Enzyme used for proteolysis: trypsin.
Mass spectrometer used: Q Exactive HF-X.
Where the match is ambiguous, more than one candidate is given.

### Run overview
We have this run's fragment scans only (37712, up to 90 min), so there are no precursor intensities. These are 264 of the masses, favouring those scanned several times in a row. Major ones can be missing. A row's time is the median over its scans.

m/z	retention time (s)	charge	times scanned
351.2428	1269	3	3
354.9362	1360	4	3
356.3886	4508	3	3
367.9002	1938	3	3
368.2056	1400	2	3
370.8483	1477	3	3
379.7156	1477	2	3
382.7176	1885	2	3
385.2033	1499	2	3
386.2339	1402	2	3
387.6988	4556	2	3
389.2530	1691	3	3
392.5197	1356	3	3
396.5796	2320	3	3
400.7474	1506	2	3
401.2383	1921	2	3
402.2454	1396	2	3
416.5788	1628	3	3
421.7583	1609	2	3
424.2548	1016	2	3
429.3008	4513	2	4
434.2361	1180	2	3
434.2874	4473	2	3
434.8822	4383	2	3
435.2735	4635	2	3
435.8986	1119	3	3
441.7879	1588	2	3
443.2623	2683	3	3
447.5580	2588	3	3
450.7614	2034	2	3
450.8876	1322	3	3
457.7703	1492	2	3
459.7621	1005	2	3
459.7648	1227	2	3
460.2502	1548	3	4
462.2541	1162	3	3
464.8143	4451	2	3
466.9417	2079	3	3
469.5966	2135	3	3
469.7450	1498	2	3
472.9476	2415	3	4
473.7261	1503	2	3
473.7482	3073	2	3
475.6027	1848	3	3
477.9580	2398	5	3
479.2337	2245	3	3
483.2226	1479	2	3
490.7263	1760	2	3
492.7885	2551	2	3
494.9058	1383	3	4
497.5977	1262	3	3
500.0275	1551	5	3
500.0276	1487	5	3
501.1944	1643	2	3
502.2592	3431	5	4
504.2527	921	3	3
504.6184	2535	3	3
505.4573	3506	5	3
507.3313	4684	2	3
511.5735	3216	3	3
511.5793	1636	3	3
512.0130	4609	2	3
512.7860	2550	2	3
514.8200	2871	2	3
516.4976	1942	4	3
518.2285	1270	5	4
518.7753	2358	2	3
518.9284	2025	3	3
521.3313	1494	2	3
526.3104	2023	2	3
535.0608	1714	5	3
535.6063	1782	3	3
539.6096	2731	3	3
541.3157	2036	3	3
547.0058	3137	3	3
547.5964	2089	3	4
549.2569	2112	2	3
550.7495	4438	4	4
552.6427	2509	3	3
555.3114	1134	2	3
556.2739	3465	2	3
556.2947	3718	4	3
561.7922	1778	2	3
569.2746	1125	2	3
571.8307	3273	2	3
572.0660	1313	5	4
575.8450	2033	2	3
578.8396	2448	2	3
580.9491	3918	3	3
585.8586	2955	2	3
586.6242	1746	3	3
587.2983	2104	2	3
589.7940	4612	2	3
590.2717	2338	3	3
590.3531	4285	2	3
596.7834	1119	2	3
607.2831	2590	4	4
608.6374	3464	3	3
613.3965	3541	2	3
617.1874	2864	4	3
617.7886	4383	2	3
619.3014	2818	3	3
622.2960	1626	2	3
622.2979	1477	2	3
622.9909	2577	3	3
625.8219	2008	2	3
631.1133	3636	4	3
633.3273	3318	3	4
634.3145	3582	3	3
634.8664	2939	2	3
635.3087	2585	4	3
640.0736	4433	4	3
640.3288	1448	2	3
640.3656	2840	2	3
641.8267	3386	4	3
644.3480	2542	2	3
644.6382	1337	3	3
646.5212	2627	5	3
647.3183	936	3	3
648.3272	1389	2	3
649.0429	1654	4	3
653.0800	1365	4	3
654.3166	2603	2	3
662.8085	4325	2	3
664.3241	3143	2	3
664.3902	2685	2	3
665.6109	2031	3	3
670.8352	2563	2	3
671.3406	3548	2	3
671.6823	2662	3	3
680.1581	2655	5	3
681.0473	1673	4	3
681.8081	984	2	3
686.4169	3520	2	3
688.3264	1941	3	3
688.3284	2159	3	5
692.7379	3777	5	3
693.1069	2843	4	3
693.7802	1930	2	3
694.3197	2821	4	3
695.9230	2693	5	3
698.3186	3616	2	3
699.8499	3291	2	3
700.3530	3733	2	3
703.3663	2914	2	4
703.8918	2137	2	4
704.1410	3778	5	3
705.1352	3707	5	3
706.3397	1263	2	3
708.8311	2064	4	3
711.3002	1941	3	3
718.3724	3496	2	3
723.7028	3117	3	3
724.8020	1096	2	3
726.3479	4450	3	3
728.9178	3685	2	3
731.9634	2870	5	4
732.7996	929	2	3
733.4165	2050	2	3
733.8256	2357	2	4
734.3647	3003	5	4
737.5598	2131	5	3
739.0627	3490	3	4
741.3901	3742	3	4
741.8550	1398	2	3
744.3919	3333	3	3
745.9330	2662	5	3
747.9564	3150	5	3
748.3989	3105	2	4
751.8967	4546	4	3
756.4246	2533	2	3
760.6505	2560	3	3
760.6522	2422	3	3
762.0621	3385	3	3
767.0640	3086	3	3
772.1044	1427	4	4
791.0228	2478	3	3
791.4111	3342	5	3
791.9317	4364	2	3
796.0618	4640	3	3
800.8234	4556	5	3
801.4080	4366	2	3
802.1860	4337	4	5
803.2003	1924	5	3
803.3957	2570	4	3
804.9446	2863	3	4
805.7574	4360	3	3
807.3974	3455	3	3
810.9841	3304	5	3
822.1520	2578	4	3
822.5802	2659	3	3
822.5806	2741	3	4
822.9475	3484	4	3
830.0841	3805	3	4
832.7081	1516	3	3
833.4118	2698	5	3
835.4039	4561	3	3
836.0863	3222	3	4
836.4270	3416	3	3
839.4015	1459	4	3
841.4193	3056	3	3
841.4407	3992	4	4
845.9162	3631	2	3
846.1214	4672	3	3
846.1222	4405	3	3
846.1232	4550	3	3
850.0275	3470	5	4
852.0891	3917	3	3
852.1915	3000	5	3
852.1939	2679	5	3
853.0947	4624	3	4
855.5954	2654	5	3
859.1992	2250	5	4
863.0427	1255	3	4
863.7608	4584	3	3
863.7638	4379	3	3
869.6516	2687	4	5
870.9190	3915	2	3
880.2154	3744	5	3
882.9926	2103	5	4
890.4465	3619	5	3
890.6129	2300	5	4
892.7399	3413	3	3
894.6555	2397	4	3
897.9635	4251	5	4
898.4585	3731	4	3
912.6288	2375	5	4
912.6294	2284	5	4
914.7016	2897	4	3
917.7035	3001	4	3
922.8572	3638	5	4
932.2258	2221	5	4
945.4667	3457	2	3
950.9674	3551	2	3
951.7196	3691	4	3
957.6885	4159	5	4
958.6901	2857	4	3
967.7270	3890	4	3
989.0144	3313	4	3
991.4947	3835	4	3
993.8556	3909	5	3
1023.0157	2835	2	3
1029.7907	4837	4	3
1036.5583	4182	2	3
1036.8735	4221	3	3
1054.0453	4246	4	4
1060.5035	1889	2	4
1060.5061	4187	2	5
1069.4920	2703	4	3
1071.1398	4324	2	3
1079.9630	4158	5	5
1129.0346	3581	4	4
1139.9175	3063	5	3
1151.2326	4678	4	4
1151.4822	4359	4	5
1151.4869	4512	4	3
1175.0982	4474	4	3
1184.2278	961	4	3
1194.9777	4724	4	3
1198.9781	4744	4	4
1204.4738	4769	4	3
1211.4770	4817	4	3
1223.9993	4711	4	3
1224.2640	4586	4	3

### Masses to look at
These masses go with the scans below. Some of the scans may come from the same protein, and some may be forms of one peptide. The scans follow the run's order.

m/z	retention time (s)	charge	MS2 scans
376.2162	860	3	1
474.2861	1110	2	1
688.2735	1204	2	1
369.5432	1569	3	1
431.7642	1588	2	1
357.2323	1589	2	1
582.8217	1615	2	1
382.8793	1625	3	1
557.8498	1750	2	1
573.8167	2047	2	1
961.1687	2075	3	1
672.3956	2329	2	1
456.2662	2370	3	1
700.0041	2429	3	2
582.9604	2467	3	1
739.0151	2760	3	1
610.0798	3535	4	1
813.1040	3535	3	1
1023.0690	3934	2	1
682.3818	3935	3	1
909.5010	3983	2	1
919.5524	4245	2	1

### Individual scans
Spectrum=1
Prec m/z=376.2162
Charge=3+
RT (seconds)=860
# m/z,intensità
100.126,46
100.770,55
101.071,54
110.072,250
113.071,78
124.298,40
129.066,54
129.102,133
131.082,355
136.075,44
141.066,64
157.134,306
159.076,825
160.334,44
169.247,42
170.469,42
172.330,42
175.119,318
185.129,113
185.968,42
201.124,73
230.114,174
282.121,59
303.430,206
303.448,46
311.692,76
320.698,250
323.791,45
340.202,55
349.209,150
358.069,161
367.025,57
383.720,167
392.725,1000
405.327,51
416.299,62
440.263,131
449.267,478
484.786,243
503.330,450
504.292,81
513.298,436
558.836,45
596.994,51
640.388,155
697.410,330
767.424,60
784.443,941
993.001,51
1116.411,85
First choice: TGAISGHSLKR
Match confidence: confident, 99%
Ions assigned: y7(2+) 392.725, y7 784.443, b2 159.076, y8(2+) 449.267, y4 503.330, y10(2+) 513.298, a2 131.082, y6 697.410, y1 175.119, internal AI-CO 157.134, y5(2+) 320.698, imm H 110.072, y9(2+) 484.786, b3 230.114, y7-H2O(2+) 383.720, y5 640.388, y6(2+) 349.209, y8-H2O(2+) 440.263, internal AI 185.129, y10-H2O(2+) 504.292, y5-H2O(2+) 311.692, internal IS 201.124, b2-H2O 141.066, y3 416.299, internal SGH 282.121, y6-H2O(2+) 340.202, internal GA 129.066, internal GA-CO 101.071

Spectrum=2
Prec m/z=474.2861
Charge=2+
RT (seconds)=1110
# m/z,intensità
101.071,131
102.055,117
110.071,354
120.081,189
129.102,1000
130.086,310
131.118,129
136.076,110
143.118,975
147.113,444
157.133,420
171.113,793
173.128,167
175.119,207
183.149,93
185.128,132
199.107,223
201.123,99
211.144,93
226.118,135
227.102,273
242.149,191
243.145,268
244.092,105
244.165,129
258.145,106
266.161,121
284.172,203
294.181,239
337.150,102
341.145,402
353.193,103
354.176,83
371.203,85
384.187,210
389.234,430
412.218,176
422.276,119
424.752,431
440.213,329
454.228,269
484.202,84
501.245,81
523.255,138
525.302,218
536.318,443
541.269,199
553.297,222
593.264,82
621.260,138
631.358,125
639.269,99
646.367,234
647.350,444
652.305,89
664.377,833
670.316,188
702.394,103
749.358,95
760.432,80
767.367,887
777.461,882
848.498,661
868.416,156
First choice: VAIQNKFK
Match confidence: confident, 99%
Ions assigned: y1-H2O 129.102, a2 143.118, y6 777.461, y5 664.377, b2 171.113, y7 848.498, y1 147.113, y5-NH3 647.350, y4 536.318, y7(2+) 424.752, y6(2+) 389.234, internal AI-CO 157.133, y1-NH3 130.086, internal NK 243.145, y2 294.181, internal IQ 242.149, imm F 120.081, internal AI 185.128, imm Q 101.071, y3 422.276, internal QNK 371.203, y6-NH3 760.432
Probable second peptide in the scan: LPENVTPEEQHK (3+), giving b2 211.144, y2 284.172, b4 454.228, y4 541.269, b5 553.297, y5 670.316, y6 767.367, y7 868.416

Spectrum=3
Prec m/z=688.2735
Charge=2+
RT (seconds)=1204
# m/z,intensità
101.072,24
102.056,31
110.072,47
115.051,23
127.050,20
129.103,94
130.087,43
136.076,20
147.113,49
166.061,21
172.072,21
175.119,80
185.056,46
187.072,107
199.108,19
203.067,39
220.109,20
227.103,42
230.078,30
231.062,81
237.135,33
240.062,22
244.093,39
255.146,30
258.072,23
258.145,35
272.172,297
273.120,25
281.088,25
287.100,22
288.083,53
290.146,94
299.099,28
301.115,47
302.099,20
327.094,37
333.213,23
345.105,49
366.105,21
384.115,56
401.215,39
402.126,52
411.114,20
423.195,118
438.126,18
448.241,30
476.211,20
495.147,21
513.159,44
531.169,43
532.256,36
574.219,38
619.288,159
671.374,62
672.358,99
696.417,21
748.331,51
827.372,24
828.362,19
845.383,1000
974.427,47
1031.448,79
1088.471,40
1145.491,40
First choice: DDGGGEPESMEPR
Match confidence: confident, 99%
Ions assigned: y7 845.383, y2 272.172, y5 619.288, y7(2+) 423.195, internal GE 187.072, b2 231.062, y1 175.119, y9 1031.448, b5-H2O 384.115, b3 288.083, b5 402.126, y6 748.331, b4 345.105, internal GGGE 301.115, y8 974.427, b6-H2O 513.159, b6 531.169, internal EP 227.103, y10 1088.471, y11 1145.491, internal GGE 244.093, a2 203.067, y3 401.215, internal PESME 574.219, b4-H2O 327.094, y4 532.256, imm E 102.056, internal DGG 230.078, y2-NH3 255.146, y7-H2O 827.372, internal GG 115.051, internal DGGG 287.100, internal GGG 172.072, internal EP-CO 199.108, y7-NH3 828.362

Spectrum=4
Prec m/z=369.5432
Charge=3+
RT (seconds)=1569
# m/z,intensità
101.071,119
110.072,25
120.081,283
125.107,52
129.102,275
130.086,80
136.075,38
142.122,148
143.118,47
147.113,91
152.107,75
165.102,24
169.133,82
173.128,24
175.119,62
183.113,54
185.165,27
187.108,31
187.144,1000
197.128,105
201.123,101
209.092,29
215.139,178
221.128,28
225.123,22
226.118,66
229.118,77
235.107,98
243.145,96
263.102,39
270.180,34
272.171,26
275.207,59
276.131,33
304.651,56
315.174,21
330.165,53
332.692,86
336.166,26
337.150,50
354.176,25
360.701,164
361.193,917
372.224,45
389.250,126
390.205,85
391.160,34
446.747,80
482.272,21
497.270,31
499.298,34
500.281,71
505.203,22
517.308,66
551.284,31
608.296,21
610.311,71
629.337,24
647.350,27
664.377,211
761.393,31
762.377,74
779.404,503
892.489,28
First choice: LTLDFQNKK
Match confidence: confident, 99%
Ions assigned: a2 187.144, y6 779.404, imm F 120.081, y1-H2O 129.102, y5 664.377, b2 215.139, y3 389.250, imm Q 101.071, b2-H2O 197.128, internal LD-CO 201.123, internal DF-CO 235.107, internal NK 243.145, y1 147.113, y5(2+) 332.692, y6(2+) 390.205, y1-NH3 130.086, y7(2+) 446.747, internal LD 229.118, y6-NH3 762.377, y4-NH3 500.281, y4 517.308, y2 275.207, internal TLD 330.165, y3-NH3 372.224, internal DF 263.102, y4-H2O 499.298, internal DFQ 391.160, y8(2+) 497.270, y6-H2O 761.393, y7 892.489, y5-NH3 647.350, internal DFQN 505.203

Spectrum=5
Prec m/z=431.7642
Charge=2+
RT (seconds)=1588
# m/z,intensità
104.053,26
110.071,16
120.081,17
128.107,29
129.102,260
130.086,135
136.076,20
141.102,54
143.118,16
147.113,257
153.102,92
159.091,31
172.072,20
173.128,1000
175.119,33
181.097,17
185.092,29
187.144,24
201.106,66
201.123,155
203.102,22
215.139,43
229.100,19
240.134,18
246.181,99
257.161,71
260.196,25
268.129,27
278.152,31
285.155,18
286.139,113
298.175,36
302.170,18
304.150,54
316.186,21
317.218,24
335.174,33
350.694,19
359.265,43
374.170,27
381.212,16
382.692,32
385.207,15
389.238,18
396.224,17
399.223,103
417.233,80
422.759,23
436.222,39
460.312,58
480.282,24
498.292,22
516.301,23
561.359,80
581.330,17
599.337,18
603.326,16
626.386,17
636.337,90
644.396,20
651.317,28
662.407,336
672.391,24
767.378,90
First choice: SLTTTLVK
Match confidence: confident, 99%
Ions assigned: a2 173.128, y6 662.407, y1-H2O 129.102, y1 147.113, b2 201.123, y1-NH3 130.086, internal TTT-H2O 286.139, y2 246.181, y5 561.359, internal LTTT 417.233, y4 460.312, internal TTT 304.150, internal LT 215.139, y3 359.265, internal LTT-H2O 298.175, internal TT-H2O 185.092, internal LT-CO 187.144, precursor-H2O(2+) 422.759, internal TT 203.102, internal LTT 316.186, y6-H2O 644.396, b6-H2O 599.337, b3 302.170, b4-H2O 385.207

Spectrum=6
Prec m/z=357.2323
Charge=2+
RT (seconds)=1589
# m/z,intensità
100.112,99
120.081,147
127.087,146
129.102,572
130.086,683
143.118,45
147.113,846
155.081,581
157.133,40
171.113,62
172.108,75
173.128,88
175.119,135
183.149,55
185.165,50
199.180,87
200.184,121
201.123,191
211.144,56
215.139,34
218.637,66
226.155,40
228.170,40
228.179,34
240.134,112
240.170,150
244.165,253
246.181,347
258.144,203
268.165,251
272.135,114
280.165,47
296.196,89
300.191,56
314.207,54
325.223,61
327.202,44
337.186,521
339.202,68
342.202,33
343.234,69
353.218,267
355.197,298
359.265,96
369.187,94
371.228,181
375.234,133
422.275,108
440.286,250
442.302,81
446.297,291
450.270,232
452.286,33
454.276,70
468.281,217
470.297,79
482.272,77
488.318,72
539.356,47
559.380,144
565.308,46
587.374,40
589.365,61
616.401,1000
First choice: PGISLVK
Match confidence: tentative, 50%
Also possible: PGLSLVK - tentative, 50%
Ions assigned for the first candidate: y6 616.401, y1 147.113, y1-NH3 130.086, b2 155.081, y1-H2O 129.102, b4-H2O 337.186, y2 246.181, b4 355.197, y4 446.297, b3 268.165, a5 440.286, b5-H2O 450.270, b5 468.281, internal GIS 258.144, internal IS 201.123, internal GISL 371.228, a3 240.170, a2 127.087, y5 559.380, internal GIS-H2O 240.134, y3 359.265, internal ISL-H2O 296.196, internal IS-CO 173.128, internal GI 171.113, y6-NH3(2+) 300.191, internal ISL 314.207, internal GI-CO 143.118, a4 327.202, y2-H2O 228.170, y4-NH3(2+) 215.139

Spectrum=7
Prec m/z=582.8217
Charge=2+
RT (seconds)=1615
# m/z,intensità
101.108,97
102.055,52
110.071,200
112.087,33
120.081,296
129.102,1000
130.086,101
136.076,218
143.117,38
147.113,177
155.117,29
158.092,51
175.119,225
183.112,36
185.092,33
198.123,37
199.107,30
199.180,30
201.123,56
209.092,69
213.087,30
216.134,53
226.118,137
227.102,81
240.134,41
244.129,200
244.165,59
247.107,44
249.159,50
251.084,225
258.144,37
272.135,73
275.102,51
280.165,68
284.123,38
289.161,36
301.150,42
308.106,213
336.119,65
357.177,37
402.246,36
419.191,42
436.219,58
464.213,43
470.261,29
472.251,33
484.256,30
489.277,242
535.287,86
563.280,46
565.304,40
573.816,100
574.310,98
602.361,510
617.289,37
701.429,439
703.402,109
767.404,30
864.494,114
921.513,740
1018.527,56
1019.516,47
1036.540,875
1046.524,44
First choice: KDGYVLSLNR
Match confidence: confident, 99%
Ions assigned: y9 1036.540, y8 921.513, y5 602.361, y6 701.429, y4 489.277, y1 175.119, imm Y 136.076, b2 244.129, b2-H2O 226.118, y7 864.494, precursor-H2O(2+) 573.816, precursor-NH3(2+) 574.310, a1 101.108, a5 535.287, b2-NH3 227.102, y2-NH3 272.135, internal DGY 336.119, a4 436.219, internal LS 201.123, y9-H2O 1018.527, a2 216.134, y1-NH3 158.092, y9-NH3 1019.516, b5 563.280, b4 464.213, b3 301.150, b3-NH3 284.123, y3 402.246, y2 289.161, internal LS-H2O 183.112, imm R-NH3 112.087, y4-NH3 472.251

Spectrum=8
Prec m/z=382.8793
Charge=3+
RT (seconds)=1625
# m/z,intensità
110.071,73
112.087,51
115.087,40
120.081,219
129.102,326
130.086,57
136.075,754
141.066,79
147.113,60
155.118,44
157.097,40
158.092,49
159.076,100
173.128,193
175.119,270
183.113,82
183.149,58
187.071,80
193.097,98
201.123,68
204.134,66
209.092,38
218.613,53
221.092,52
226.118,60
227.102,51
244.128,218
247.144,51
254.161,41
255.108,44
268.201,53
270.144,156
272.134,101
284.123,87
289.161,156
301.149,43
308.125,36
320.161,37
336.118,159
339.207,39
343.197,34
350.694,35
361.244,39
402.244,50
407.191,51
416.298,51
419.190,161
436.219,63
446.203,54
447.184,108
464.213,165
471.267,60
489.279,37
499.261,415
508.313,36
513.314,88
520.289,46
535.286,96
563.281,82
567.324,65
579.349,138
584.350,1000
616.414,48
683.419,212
Compared with scan 7, this peptide measures about 18.01 Da lighter. Shared peaks include that scan's b2, b3, b4, b5, y1, y2 and y3. Shifted by that mass: scan 7's y4 to 471.267, y5 to 584.350, y6 to 683.419.
First choice: KDGYVLS(-h2o)LNR
Match confidence: fairly confident, 85%
Also possible: anything else - doubtful, 15%
Ions assigned: y5 584.350, imm Y 136.075, y1 175.119, b2 244.128, y6 683.419, b4 464.213, internal DGY 336.118, y2 289.161, b4-NH3 447.184, y2-NH3 272.134, internal GY-CO 193.097, a5 535.286, b3-NH3 284.123, internal LS(-h2o) 183.113, b5 563.281, y5-NH3 567.324, a4 436.219, b2-H2O 226.118, y4 471.267, b4-H2O 446.203, internal GY 221.092, b2-NH3 227.102, imm R-NH3 112.087, y3 402.244, y1-NH3 158.092, internal LS(-h2o)-CO 155.118, b3 301.149, internal GYV 320.161

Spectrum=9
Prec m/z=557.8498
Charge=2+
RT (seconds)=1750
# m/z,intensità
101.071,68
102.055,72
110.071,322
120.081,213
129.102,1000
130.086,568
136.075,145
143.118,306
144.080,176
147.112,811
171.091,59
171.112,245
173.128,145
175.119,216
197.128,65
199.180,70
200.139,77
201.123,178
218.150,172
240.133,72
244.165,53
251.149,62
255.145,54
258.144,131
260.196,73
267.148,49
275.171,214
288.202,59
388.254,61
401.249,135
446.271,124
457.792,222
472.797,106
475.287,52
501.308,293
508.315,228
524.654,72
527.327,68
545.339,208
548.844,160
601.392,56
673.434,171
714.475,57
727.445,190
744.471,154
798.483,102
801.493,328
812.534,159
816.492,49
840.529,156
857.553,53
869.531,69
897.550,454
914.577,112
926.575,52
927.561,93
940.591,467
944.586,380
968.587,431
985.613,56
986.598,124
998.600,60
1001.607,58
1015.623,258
First choice: GLSLTRVGLAK
Match confidence: fairly confident, 95%
Ions assigned: y1-H2O 129.102, y1 147.112, y1-NH3 130.086, a10 940.591, b9 897.550, b10 968.587, y9 944.586, a2 143.118, b2 171.112, b7 727.445, y2-NH3 201.123, y2 218.150, precursor-H2O(2+) 548.844, y8-NH3 840.529, y7 744.471, b3 258.144, y9(2+) 472.797, y9-NH3 927.561, y2-H2O 200.139, b3-H2O 240.133, y4 388.254, y5(2+) 244.165, y8 857.553, y9-H2O 926.575

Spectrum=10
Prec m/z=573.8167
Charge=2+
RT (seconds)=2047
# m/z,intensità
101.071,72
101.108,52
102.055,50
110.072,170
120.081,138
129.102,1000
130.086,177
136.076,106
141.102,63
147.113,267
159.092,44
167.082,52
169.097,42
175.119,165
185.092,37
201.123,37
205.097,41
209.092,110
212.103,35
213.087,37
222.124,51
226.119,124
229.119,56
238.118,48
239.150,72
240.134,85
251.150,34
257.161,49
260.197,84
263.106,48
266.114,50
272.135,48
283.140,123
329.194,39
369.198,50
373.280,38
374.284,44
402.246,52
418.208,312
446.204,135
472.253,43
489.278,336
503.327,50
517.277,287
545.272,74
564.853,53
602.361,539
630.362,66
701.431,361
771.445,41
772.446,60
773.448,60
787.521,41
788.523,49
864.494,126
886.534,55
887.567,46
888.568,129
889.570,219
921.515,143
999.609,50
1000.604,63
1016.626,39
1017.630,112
Against scan 7, the neutral mass is about 18.01 Da lighter. The peaks in common include scan 7's y1, y3, y4, y5, y6, y7 and y8. Shifted by that mass: that scan's b2 to 226.119, b3 to 283.140, b4 to 446.204, b5 to 545.272.
First choice: KD(-h2o)GYVLSLNR
Match confidence: leaning, 80%
Also possible: anything else - doubtful, 20%
Ions assigned: y5 602.361, y6 701.431, y4 489.278, a4 418.208, a5 517.277, y1 175.119, y8 921.515, b4 446.204, y7 864.494, b2 226.119, b3 283.140, b2-NH3 209.092, imm Y 136.076, b5 545.272, y3 402.246, a1 101.108, b3-NH3 266.114, y2-NH3 272.135, y4-NH3 472.253

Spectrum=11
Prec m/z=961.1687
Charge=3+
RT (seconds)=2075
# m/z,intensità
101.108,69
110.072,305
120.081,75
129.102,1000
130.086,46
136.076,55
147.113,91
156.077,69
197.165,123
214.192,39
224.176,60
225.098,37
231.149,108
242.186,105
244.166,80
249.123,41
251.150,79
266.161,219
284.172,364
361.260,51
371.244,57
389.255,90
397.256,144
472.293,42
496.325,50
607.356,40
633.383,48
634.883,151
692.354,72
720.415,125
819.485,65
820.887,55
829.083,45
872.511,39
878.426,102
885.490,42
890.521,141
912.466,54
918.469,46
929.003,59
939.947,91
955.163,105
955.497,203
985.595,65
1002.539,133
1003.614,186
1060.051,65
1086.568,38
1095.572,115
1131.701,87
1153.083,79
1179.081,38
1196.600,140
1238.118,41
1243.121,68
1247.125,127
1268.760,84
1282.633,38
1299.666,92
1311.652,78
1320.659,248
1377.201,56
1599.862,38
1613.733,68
First choice: KIFTSDADFSGITDDHKLAVSHVIHK
Match confidence: confident, 99%
Ions assigned: y1-H2O 129.102, y2 284.172, imm H 110.072, y24(2+) 1320.659, y2-H2O 266.161, precursor-NH3(3+) 955.497, y9 1003.614, y11(2+) 634.883, y3 397.256, y8 890.521, y22(2+) 1196.600, y18(2+) 1002.539, y23(2+) 1247.125, y6 720.415, y20(2+) 1095.572, precursor-H2O(3+) 955.163, b2 242.186, b8 878.426, b24(2+) 1299.666, b17(2+) 939.947, y1 147.113, b3 389.255, y10 1131.701, y11 1268.760, y21(2+) 1153.083, internal IH 251.150, y24-H2O(2+) 1311.652, imm F 120.081, a1 101.108, b23(2+) 1243.121, b15 1613.733, y19(2+) 1060.051, y9-H2O 985.595, y7 819.485, b2-H2O 224.176, y17(2+) 929.003, b3-H2O 371.244, y25(2+) 1377.201, a3 361.260, y4 496.325, y5 633.383, y1-NH3 130.086, y25(3+) 918.469, y16(2+) 885.490, b4-H2O 472.293, y23-H2O(2+) 1238.118, internal FT 249.123, a2 214.192, y8-H2O 872.511, b12 1282.633, y14 1599.862, y20-H2O(2+) 1086.568, internal SH 225.098

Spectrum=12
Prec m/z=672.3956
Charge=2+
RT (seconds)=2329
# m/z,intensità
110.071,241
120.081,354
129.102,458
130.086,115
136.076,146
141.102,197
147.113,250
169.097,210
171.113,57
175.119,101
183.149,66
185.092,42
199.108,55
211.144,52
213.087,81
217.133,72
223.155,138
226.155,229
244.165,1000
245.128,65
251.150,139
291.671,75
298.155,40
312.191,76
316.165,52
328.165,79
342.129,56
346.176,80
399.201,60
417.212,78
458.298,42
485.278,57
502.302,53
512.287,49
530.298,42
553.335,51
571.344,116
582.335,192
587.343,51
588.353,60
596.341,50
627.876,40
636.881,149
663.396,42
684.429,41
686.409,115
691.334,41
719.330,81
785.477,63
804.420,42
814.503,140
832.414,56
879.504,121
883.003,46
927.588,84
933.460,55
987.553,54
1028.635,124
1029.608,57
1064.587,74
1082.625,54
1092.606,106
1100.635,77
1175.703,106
First choice: APFTLKVETLPK
Match confidence: fairly confident, 90%
Ions assigned: y2 244.165, y1-H2O 129.102, imm F 120.081, y1 147.113, y2-H2O 226.155, b2 169.097, a2 141.102, y11(2+) 636.881, y7 814.503, y9 1028.635, y6 686.409, y1-NH3 130.086, y10 1175.703, y8 927.588, internal PFT 346.176, internal PFT-H2O 328.165, b4 417.212, b10 1100.635, internal TLP 312.191, internal PF-CO 217.133, internal LP-CO 183.149, internal PF 245.128, b4-H2O 399.201, y10(2+) 588.353, b9-H2O(2+) 485.278, b10-H2O 1082.625, b9 987.553, a5 502.302, internal LP 211.144, b3 316.165, y5 587.343, b5-H2O 512.287, precursor-H2O(2+) 663.396, y4 458.298, b5 530.298, b3-H2O 298.155, y11-H2O(2+) 627.876

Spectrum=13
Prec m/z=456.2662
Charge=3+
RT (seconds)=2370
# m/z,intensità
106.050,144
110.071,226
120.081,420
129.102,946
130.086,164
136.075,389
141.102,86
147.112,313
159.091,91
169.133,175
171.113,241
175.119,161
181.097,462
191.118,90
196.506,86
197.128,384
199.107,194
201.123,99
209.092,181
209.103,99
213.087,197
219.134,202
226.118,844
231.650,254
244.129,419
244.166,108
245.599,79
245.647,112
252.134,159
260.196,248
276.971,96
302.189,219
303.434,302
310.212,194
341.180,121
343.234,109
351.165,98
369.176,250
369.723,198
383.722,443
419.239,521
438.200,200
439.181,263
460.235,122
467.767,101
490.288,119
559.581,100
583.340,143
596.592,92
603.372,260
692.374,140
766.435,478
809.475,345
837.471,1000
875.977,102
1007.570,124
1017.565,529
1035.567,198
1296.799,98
First choice: RHPVLYAPTILS
Match confidence: confident, 99%
Ions assigned: b7 837.471, b9-H2O 1017.565, b7(2+) 419.239, b6 766.435, b6(2+) 383.722, imm Y 136.075, a7 809.475, b5 603.372, imm H 110.071, b5(2+) 302.189, y2 219.134, b9 1035.567, internal PVL 310.212, y1 106.050, y6-H2O 583.340, b4 490.288, b4(2+) 245.647, b8(2+) 467.767, y2-H2O 201.123

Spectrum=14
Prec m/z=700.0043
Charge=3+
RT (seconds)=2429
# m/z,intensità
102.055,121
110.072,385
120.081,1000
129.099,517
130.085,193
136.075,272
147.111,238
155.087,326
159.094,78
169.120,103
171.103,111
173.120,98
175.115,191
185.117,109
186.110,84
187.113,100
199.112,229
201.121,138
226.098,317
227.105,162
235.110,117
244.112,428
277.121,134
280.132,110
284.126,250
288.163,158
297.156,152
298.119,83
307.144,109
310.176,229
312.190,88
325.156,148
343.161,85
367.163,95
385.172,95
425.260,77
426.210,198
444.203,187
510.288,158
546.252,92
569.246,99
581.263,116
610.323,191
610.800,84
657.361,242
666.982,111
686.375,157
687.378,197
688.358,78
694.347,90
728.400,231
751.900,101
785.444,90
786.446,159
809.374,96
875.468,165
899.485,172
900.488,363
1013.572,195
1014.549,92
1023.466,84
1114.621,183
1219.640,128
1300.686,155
First choice: VPGNYHFLFDVDLHHC(cam)K
Match confidence: fairly confident, 90%
Ions assigned: imm F 120.081, imm H 110.072, imm Y 136.075, y1 147.111, y1-NH3 130.085, y3 444.203, y4 581.263, y16(3+) 666.982, y2 307.144, internal PGNYH 569.246, y6 809.374, y5 694.347, y8 1023.466

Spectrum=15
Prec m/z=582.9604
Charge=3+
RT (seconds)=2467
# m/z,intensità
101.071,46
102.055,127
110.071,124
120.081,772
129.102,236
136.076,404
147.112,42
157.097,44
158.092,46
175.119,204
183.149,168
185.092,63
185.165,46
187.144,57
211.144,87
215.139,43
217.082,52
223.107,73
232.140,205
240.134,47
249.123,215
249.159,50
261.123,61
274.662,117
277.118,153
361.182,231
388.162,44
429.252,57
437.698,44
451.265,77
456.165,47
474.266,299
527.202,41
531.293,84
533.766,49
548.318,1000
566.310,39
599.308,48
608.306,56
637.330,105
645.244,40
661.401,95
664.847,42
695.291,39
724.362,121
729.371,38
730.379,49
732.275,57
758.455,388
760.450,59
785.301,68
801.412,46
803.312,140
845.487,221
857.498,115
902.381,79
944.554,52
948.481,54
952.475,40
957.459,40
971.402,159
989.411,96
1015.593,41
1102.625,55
First choice: FEAC(cam)HSAVSPLPYLR
Match confidence: confident, 99%
Ions assigned: y4 548.318, imm F 120.081, imm Y 136.076, y6 758.455, y7 845.487, a2 249.123, y1 175.119, internal PL-CO 183.149, b9-H2O 971.402, b2 277.118, b7 803.312, imm E 102.055, imm H 110.071, y4(2+) 274.662, b9 989.411, y5 661.401, internal PL 211.144, y4-NH3 531.293, b8 902.381, y3 451.265, b7-H2O 785.301, internal SP 185.092, internal PY 261.123, b6 732.275, y10 1102.625, y8 944.554, internal AC(cam)HS 456.165, y1-NH3 158.092, internal SP-CO 157.097, y9 1015.593, b5 645.244

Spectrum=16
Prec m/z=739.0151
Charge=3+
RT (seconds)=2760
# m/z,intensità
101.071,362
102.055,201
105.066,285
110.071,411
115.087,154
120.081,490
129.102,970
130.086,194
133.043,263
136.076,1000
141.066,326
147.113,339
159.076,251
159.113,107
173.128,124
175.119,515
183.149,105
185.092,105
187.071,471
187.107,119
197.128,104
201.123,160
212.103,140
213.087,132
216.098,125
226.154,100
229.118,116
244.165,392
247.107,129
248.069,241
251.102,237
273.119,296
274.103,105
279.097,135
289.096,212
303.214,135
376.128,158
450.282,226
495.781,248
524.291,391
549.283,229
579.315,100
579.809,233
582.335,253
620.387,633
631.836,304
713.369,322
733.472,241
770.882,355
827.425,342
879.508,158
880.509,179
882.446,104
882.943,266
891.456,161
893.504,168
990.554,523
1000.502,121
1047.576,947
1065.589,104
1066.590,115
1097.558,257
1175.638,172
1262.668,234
First choice: ADSC(cam)QLDYSQGPC(cam)LGLFKR
Match confidence: confident, 99%
Ions assigned: imm Y 136.076, y9 1047.576, y5 620.387, y8 990.554, y1 175.119, imm F 120.081, b2 187.071, y9(2+) 524.291, imm Q 101.071, y13(2+) 770.882, y14(2+) 827.425, y12(2+) 713.369, y11(2+) 631.836, internal SQG 273.119, y15-NH3(2+) 882.943, imm C(cam) 133.043, a2 159.076, y8(2+) 495.781, y6 733.472, internal SC(cam) 248.069, internal YS 251.102, y11 1262.668, y10-NH3(2+) 579.809, y3 450.282, internal C(cam)Q 289.096, y10 1175.638, y7 893.504, y15(2+) 891.456, internal LD-CO 201.123, internal SC(cam)Q 376.128, y2 303.214, internal DY 279.097, internal SQ 216.098, internal LD 229.118, b3 274.103, y15-H2O(2+) 882.446

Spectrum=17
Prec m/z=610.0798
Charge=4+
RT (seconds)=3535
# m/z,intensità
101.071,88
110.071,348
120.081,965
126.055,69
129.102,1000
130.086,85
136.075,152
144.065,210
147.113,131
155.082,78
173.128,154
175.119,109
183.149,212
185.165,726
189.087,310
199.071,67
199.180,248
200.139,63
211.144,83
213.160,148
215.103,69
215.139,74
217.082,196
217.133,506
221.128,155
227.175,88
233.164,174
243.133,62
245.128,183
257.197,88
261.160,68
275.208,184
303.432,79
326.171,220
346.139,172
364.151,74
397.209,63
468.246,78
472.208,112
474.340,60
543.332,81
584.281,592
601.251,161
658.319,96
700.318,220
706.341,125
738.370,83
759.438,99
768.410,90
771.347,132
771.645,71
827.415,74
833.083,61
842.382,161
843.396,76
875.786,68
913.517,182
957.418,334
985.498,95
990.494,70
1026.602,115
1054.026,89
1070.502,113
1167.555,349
First choice: LLQEKFPGIPFPLDAAVEC(cam)HR
Match confidence: fairly confident, 90%
Ions assigned: imm F 120.081, y10(2+) 584.281, y10 1167.555, imm H 110.071, y8 957.418, a2 199.180, internal PLD 326.171, y5 700.318, b8 913.517, y4 601.251, y12(2+) 706.341, b9 1026.602, y9 1070.502, y3 472.208, y1 175.119, b6 759.438, b2 227.175, imm Q 101.071, internal PLDAA 468.246, internal PLDA 397.209

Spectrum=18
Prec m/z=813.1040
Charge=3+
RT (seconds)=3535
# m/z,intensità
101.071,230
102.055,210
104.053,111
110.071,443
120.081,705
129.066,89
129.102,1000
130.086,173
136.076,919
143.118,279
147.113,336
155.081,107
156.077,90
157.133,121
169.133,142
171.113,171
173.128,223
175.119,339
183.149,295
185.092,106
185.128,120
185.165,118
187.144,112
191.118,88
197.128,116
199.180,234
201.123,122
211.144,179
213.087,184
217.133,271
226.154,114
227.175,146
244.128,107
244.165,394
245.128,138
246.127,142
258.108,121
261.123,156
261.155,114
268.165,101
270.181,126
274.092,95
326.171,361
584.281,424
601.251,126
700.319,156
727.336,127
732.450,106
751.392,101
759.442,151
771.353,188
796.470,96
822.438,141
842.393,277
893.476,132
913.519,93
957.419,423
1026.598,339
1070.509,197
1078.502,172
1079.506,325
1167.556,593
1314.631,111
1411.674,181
The same neutral mass as scan 17, in a different charge state and at about the same time. Shared peaks include that scan's b9, y1, y4, y5, y8, y9, y10 and y10(2+).
First choice: LLQEKFPGIPFPLDAAVEC(cam)HR
Match confidence: fairly confident, 90%
Ions assigned: imm F 120.081, y10 1167.556, imm H 110.071, y10(2+) 584.281, y8 957.419, internal PLD 326.171, b9 1026.598, y1 175.119, y7 842.393, a2 199.180, imm Q 101.071, imm E 102.055, y9 1070.509, y6 771.353, y12 1411.674, y5 700.319, b6 759.442, b2 227.175, y4 601.251, internal DAA 258.108, y11 1314.631, internal PGI 268.165, b8 913.519

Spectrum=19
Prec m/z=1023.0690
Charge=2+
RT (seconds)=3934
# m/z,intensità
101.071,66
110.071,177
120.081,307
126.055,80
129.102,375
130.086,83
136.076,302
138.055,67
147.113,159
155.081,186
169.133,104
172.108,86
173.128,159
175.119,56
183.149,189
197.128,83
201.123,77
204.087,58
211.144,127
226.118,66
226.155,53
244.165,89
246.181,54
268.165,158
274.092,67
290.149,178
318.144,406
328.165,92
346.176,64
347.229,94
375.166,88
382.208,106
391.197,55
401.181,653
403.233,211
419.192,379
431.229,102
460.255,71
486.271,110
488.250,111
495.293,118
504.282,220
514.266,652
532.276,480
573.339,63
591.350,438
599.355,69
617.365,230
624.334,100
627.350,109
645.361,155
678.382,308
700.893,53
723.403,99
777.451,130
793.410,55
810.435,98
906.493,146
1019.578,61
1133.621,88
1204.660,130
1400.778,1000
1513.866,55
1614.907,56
First choice: IPGYTIPVANIEVSPFTVK
Match confidence: confident, 99%
Ions assigned: y13 1400.778, b5-H2O 514.266, b5 532.276, y5 591.350, internal PGY 318.144, internal PGYT 419.192, y1-H2O 129.102, y6 678.382, imm F 120.081, imm Y 136.076, a6 617.365, a5 504.282, a4 403.233, a2 183.149, internal PG 155.081, internal TV-CO 173.128, y1 147.113, b3 268.165, b6 645.361, y8 906.493, y7 777.451, y11 1204.660, b2 211.144, internal PVANI 495.293, b6-H2O 627.350, internal PVAN 382.208, internal PV-CO 169.133, b4 431.229, internal PVANIE 624.334, y3 347.229, internal PFT-H2O 328.165, y10 1133.621, internal PV 197.128, y1-NH3 130.086, internal TV 201.123, internal PFT 346.176, y5-H2O 573.339, y9 1019.578, y15 1614.907, y14 1513.866, y2 246.181, y13(2+) 700.893

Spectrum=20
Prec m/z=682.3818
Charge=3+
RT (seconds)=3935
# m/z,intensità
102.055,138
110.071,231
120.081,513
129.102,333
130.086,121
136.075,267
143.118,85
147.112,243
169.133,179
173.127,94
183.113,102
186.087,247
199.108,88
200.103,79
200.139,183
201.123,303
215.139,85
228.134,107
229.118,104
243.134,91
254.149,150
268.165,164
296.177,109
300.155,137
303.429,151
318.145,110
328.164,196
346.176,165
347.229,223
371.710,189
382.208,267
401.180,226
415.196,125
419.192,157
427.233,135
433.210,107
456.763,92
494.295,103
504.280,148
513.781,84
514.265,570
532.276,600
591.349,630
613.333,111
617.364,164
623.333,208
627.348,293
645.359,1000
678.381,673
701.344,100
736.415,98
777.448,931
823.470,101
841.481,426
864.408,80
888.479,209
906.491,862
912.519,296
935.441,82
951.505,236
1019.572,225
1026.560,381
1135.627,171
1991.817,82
Same neutral mass as scan 19, at another charge and at about the same time. The peaks in common include that scan's b6, y1, y3, y5, y6, y7, y8 and y9.
First choice: IPGYTIPVANIEVSPFTVK
Match confidence: fairly confident, 95%
Also possible: PIGYTIPVANIEVSPFTVK - doubtful, 5%
Ions assigned for the first candidate: b6 645.359, y7 777.448, y8 906.491, y6 678.381, y5 591.349, b5 532.276, b5-H2O 514.265, imm F 120.081, b8 841.481, b10 1026.560, y1-H2O 129.102, internal TV 201.123, b9 912.519, b6-H2O 627.348, imm Y 136.075, internal PVAN 382.208, internal AN 186.087, y1 147.112, y9 1019.572, y3 347.229, y8-H2O 888.479, internal PFT-H2O 328.164, internal NI-CO 200.139, internal PFT 346.176, a6 617.364, b3 268.165, internal PGYT 419.192, a5 504.280, imm E 102.055, y1-NH3 130.086, internal PGY 318.145, y5(2+) 296.177, internal NI 228.134, internal SPFT 433.210, internal EV 229.118, y4 494.295, internal TV-H2O 183.113, b8-H2O 823.470, internal TV-CO 173.127, internal IE 243.134, internal TI 215.139

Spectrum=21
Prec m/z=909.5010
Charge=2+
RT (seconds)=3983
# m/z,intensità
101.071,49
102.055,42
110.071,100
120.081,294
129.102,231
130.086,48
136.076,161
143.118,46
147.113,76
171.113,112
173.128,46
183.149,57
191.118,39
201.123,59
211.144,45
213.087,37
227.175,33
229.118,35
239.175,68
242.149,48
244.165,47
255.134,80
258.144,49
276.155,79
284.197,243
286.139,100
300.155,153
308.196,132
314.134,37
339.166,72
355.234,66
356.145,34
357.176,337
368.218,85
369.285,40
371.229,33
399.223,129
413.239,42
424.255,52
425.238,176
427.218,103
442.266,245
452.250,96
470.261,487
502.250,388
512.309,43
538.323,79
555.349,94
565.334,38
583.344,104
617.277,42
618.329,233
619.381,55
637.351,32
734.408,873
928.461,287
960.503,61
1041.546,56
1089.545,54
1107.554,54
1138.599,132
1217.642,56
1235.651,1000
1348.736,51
First choice: ADIGLLPPLPTLDPEEK
Match confidence: confident, 99%
Ions assigned: y11 1235.651, b5 470.261, y4 502.250, b4 357.176, y8 928.461, a5 442.266, internal IGL 284.197, y11(2+) 618.329, y1-H2O 129.102, b3 300.155, y10 1138.599, internal LPP 308.196, internal DIGL 399.223, internal IG 171.113, b6 583.344, internal PTLD 427.218, internal DIG 286.139, b5-H2O 452.250, a6 555.349, y2 276.155, y1 147.113, b4-H2O 339.166, internal DI-CO 201.123, internal LP-CO 183.149, y11-H2O 1217.642, y9 1041.546, internal PPLPTL 619.381, y12 1348.736, y2-H2O 258.144, y1-NH3 130.086, internal IG-CO 143.118, internal LP 211.144, y5 617.277, imm E 102.055, b6-H2O 565.334, internal DP 213.087, internal DI 229.118, internal PEE 356.145, internal LL 227.175, internal PLPTLD 637.351

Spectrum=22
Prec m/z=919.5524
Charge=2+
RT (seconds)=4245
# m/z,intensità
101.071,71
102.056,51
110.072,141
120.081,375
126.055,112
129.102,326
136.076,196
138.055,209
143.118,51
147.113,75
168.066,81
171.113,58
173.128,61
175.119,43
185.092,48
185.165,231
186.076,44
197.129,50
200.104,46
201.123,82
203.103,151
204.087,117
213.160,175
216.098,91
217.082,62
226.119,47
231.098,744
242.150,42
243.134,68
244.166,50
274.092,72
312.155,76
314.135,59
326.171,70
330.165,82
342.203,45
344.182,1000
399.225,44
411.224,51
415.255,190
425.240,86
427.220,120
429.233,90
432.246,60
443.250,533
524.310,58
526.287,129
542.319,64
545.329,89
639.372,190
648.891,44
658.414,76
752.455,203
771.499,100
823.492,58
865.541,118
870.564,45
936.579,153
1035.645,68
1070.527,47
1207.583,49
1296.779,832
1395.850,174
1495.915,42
First choice: TELVVPSELVLLLAVDK
Match confidence: confident, 99%
Ions assigned: b3 344.182, y12 1296.779, b2 231.098, b4 443.250, y1-H2O 129.102, internal LV-CO 185.165, a4 415.255, b6 639.372, internal LV 213.160, y13 1395.850, a2 203.103, internal PSELV 526.287, internal PSEL 427.220, y7 771.499, internal SELV 429.233, y5 545.329, b4-H2O 425.240, internal SEL 330.165, internal SEL-H2O 312.155, y6 658.414, y1 147.113, b3-H2O 326.171, internal EL 243.134, b5 542.319, internal SE 217.082, y4 432.246, internal PSE 314.135, b5-H2O 524.310, internal AV 171.113, imm E 102.056, internal AV-CO 143.118, internal VP 197.129, internal PS 185.092, internal ELV 342.203, y8 870.564, y12(2+) 648.891, internal LAVD 399.225

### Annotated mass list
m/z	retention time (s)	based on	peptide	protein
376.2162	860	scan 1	TGAISGHSLKR	-
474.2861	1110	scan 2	VAIQNKFK	-
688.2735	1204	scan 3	DDGGGEPESMEPR	-
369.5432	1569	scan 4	LTLDFQNKK	-
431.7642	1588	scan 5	SLTTTLVK	-
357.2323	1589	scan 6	PGISLVK (I or L uncertain)	-
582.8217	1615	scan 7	KDGYVLSLNR	-
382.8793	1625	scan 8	KDGYVLS(-h2o)LNR	-
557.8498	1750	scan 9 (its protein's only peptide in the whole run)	GLSLTRVGLAK	MFSD3 (rests on one peptide)
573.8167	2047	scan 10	KD(-h2o)GYVLSLNR (uncertain)	-
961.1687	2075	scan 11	KIFTSDADFSGITDDHKLAVSHVIHK	-
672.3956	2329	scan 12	APFTLKVETLPK	-
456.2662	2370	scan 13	RHPVLYAPTILS	-
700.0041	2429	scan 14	VPGNYHFLFDVDLHHC(cam)K	-
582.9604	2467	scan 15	FEAC(cam)HSAVSPLPYLR	-
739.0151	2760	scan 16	ADSC(cam)QLDYSQGPC(cam)LGLFKR	-
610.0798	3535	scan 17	LLQEKFPGIPFPLDAAVEC(cam)HR	-
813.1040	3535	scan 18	LLQEKFPGIPFPLDAAVEC(cam)HR	-
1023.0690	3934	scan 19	IPGYTIPVANIEVSPFTVK	-
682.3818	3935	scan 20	IPGYTIPVANIEVSPFTVK	-
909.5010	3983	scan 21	ADIGLLPPLPTLDPEEK	-
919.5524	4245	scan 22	TELVVPSELVLLLAVDK	-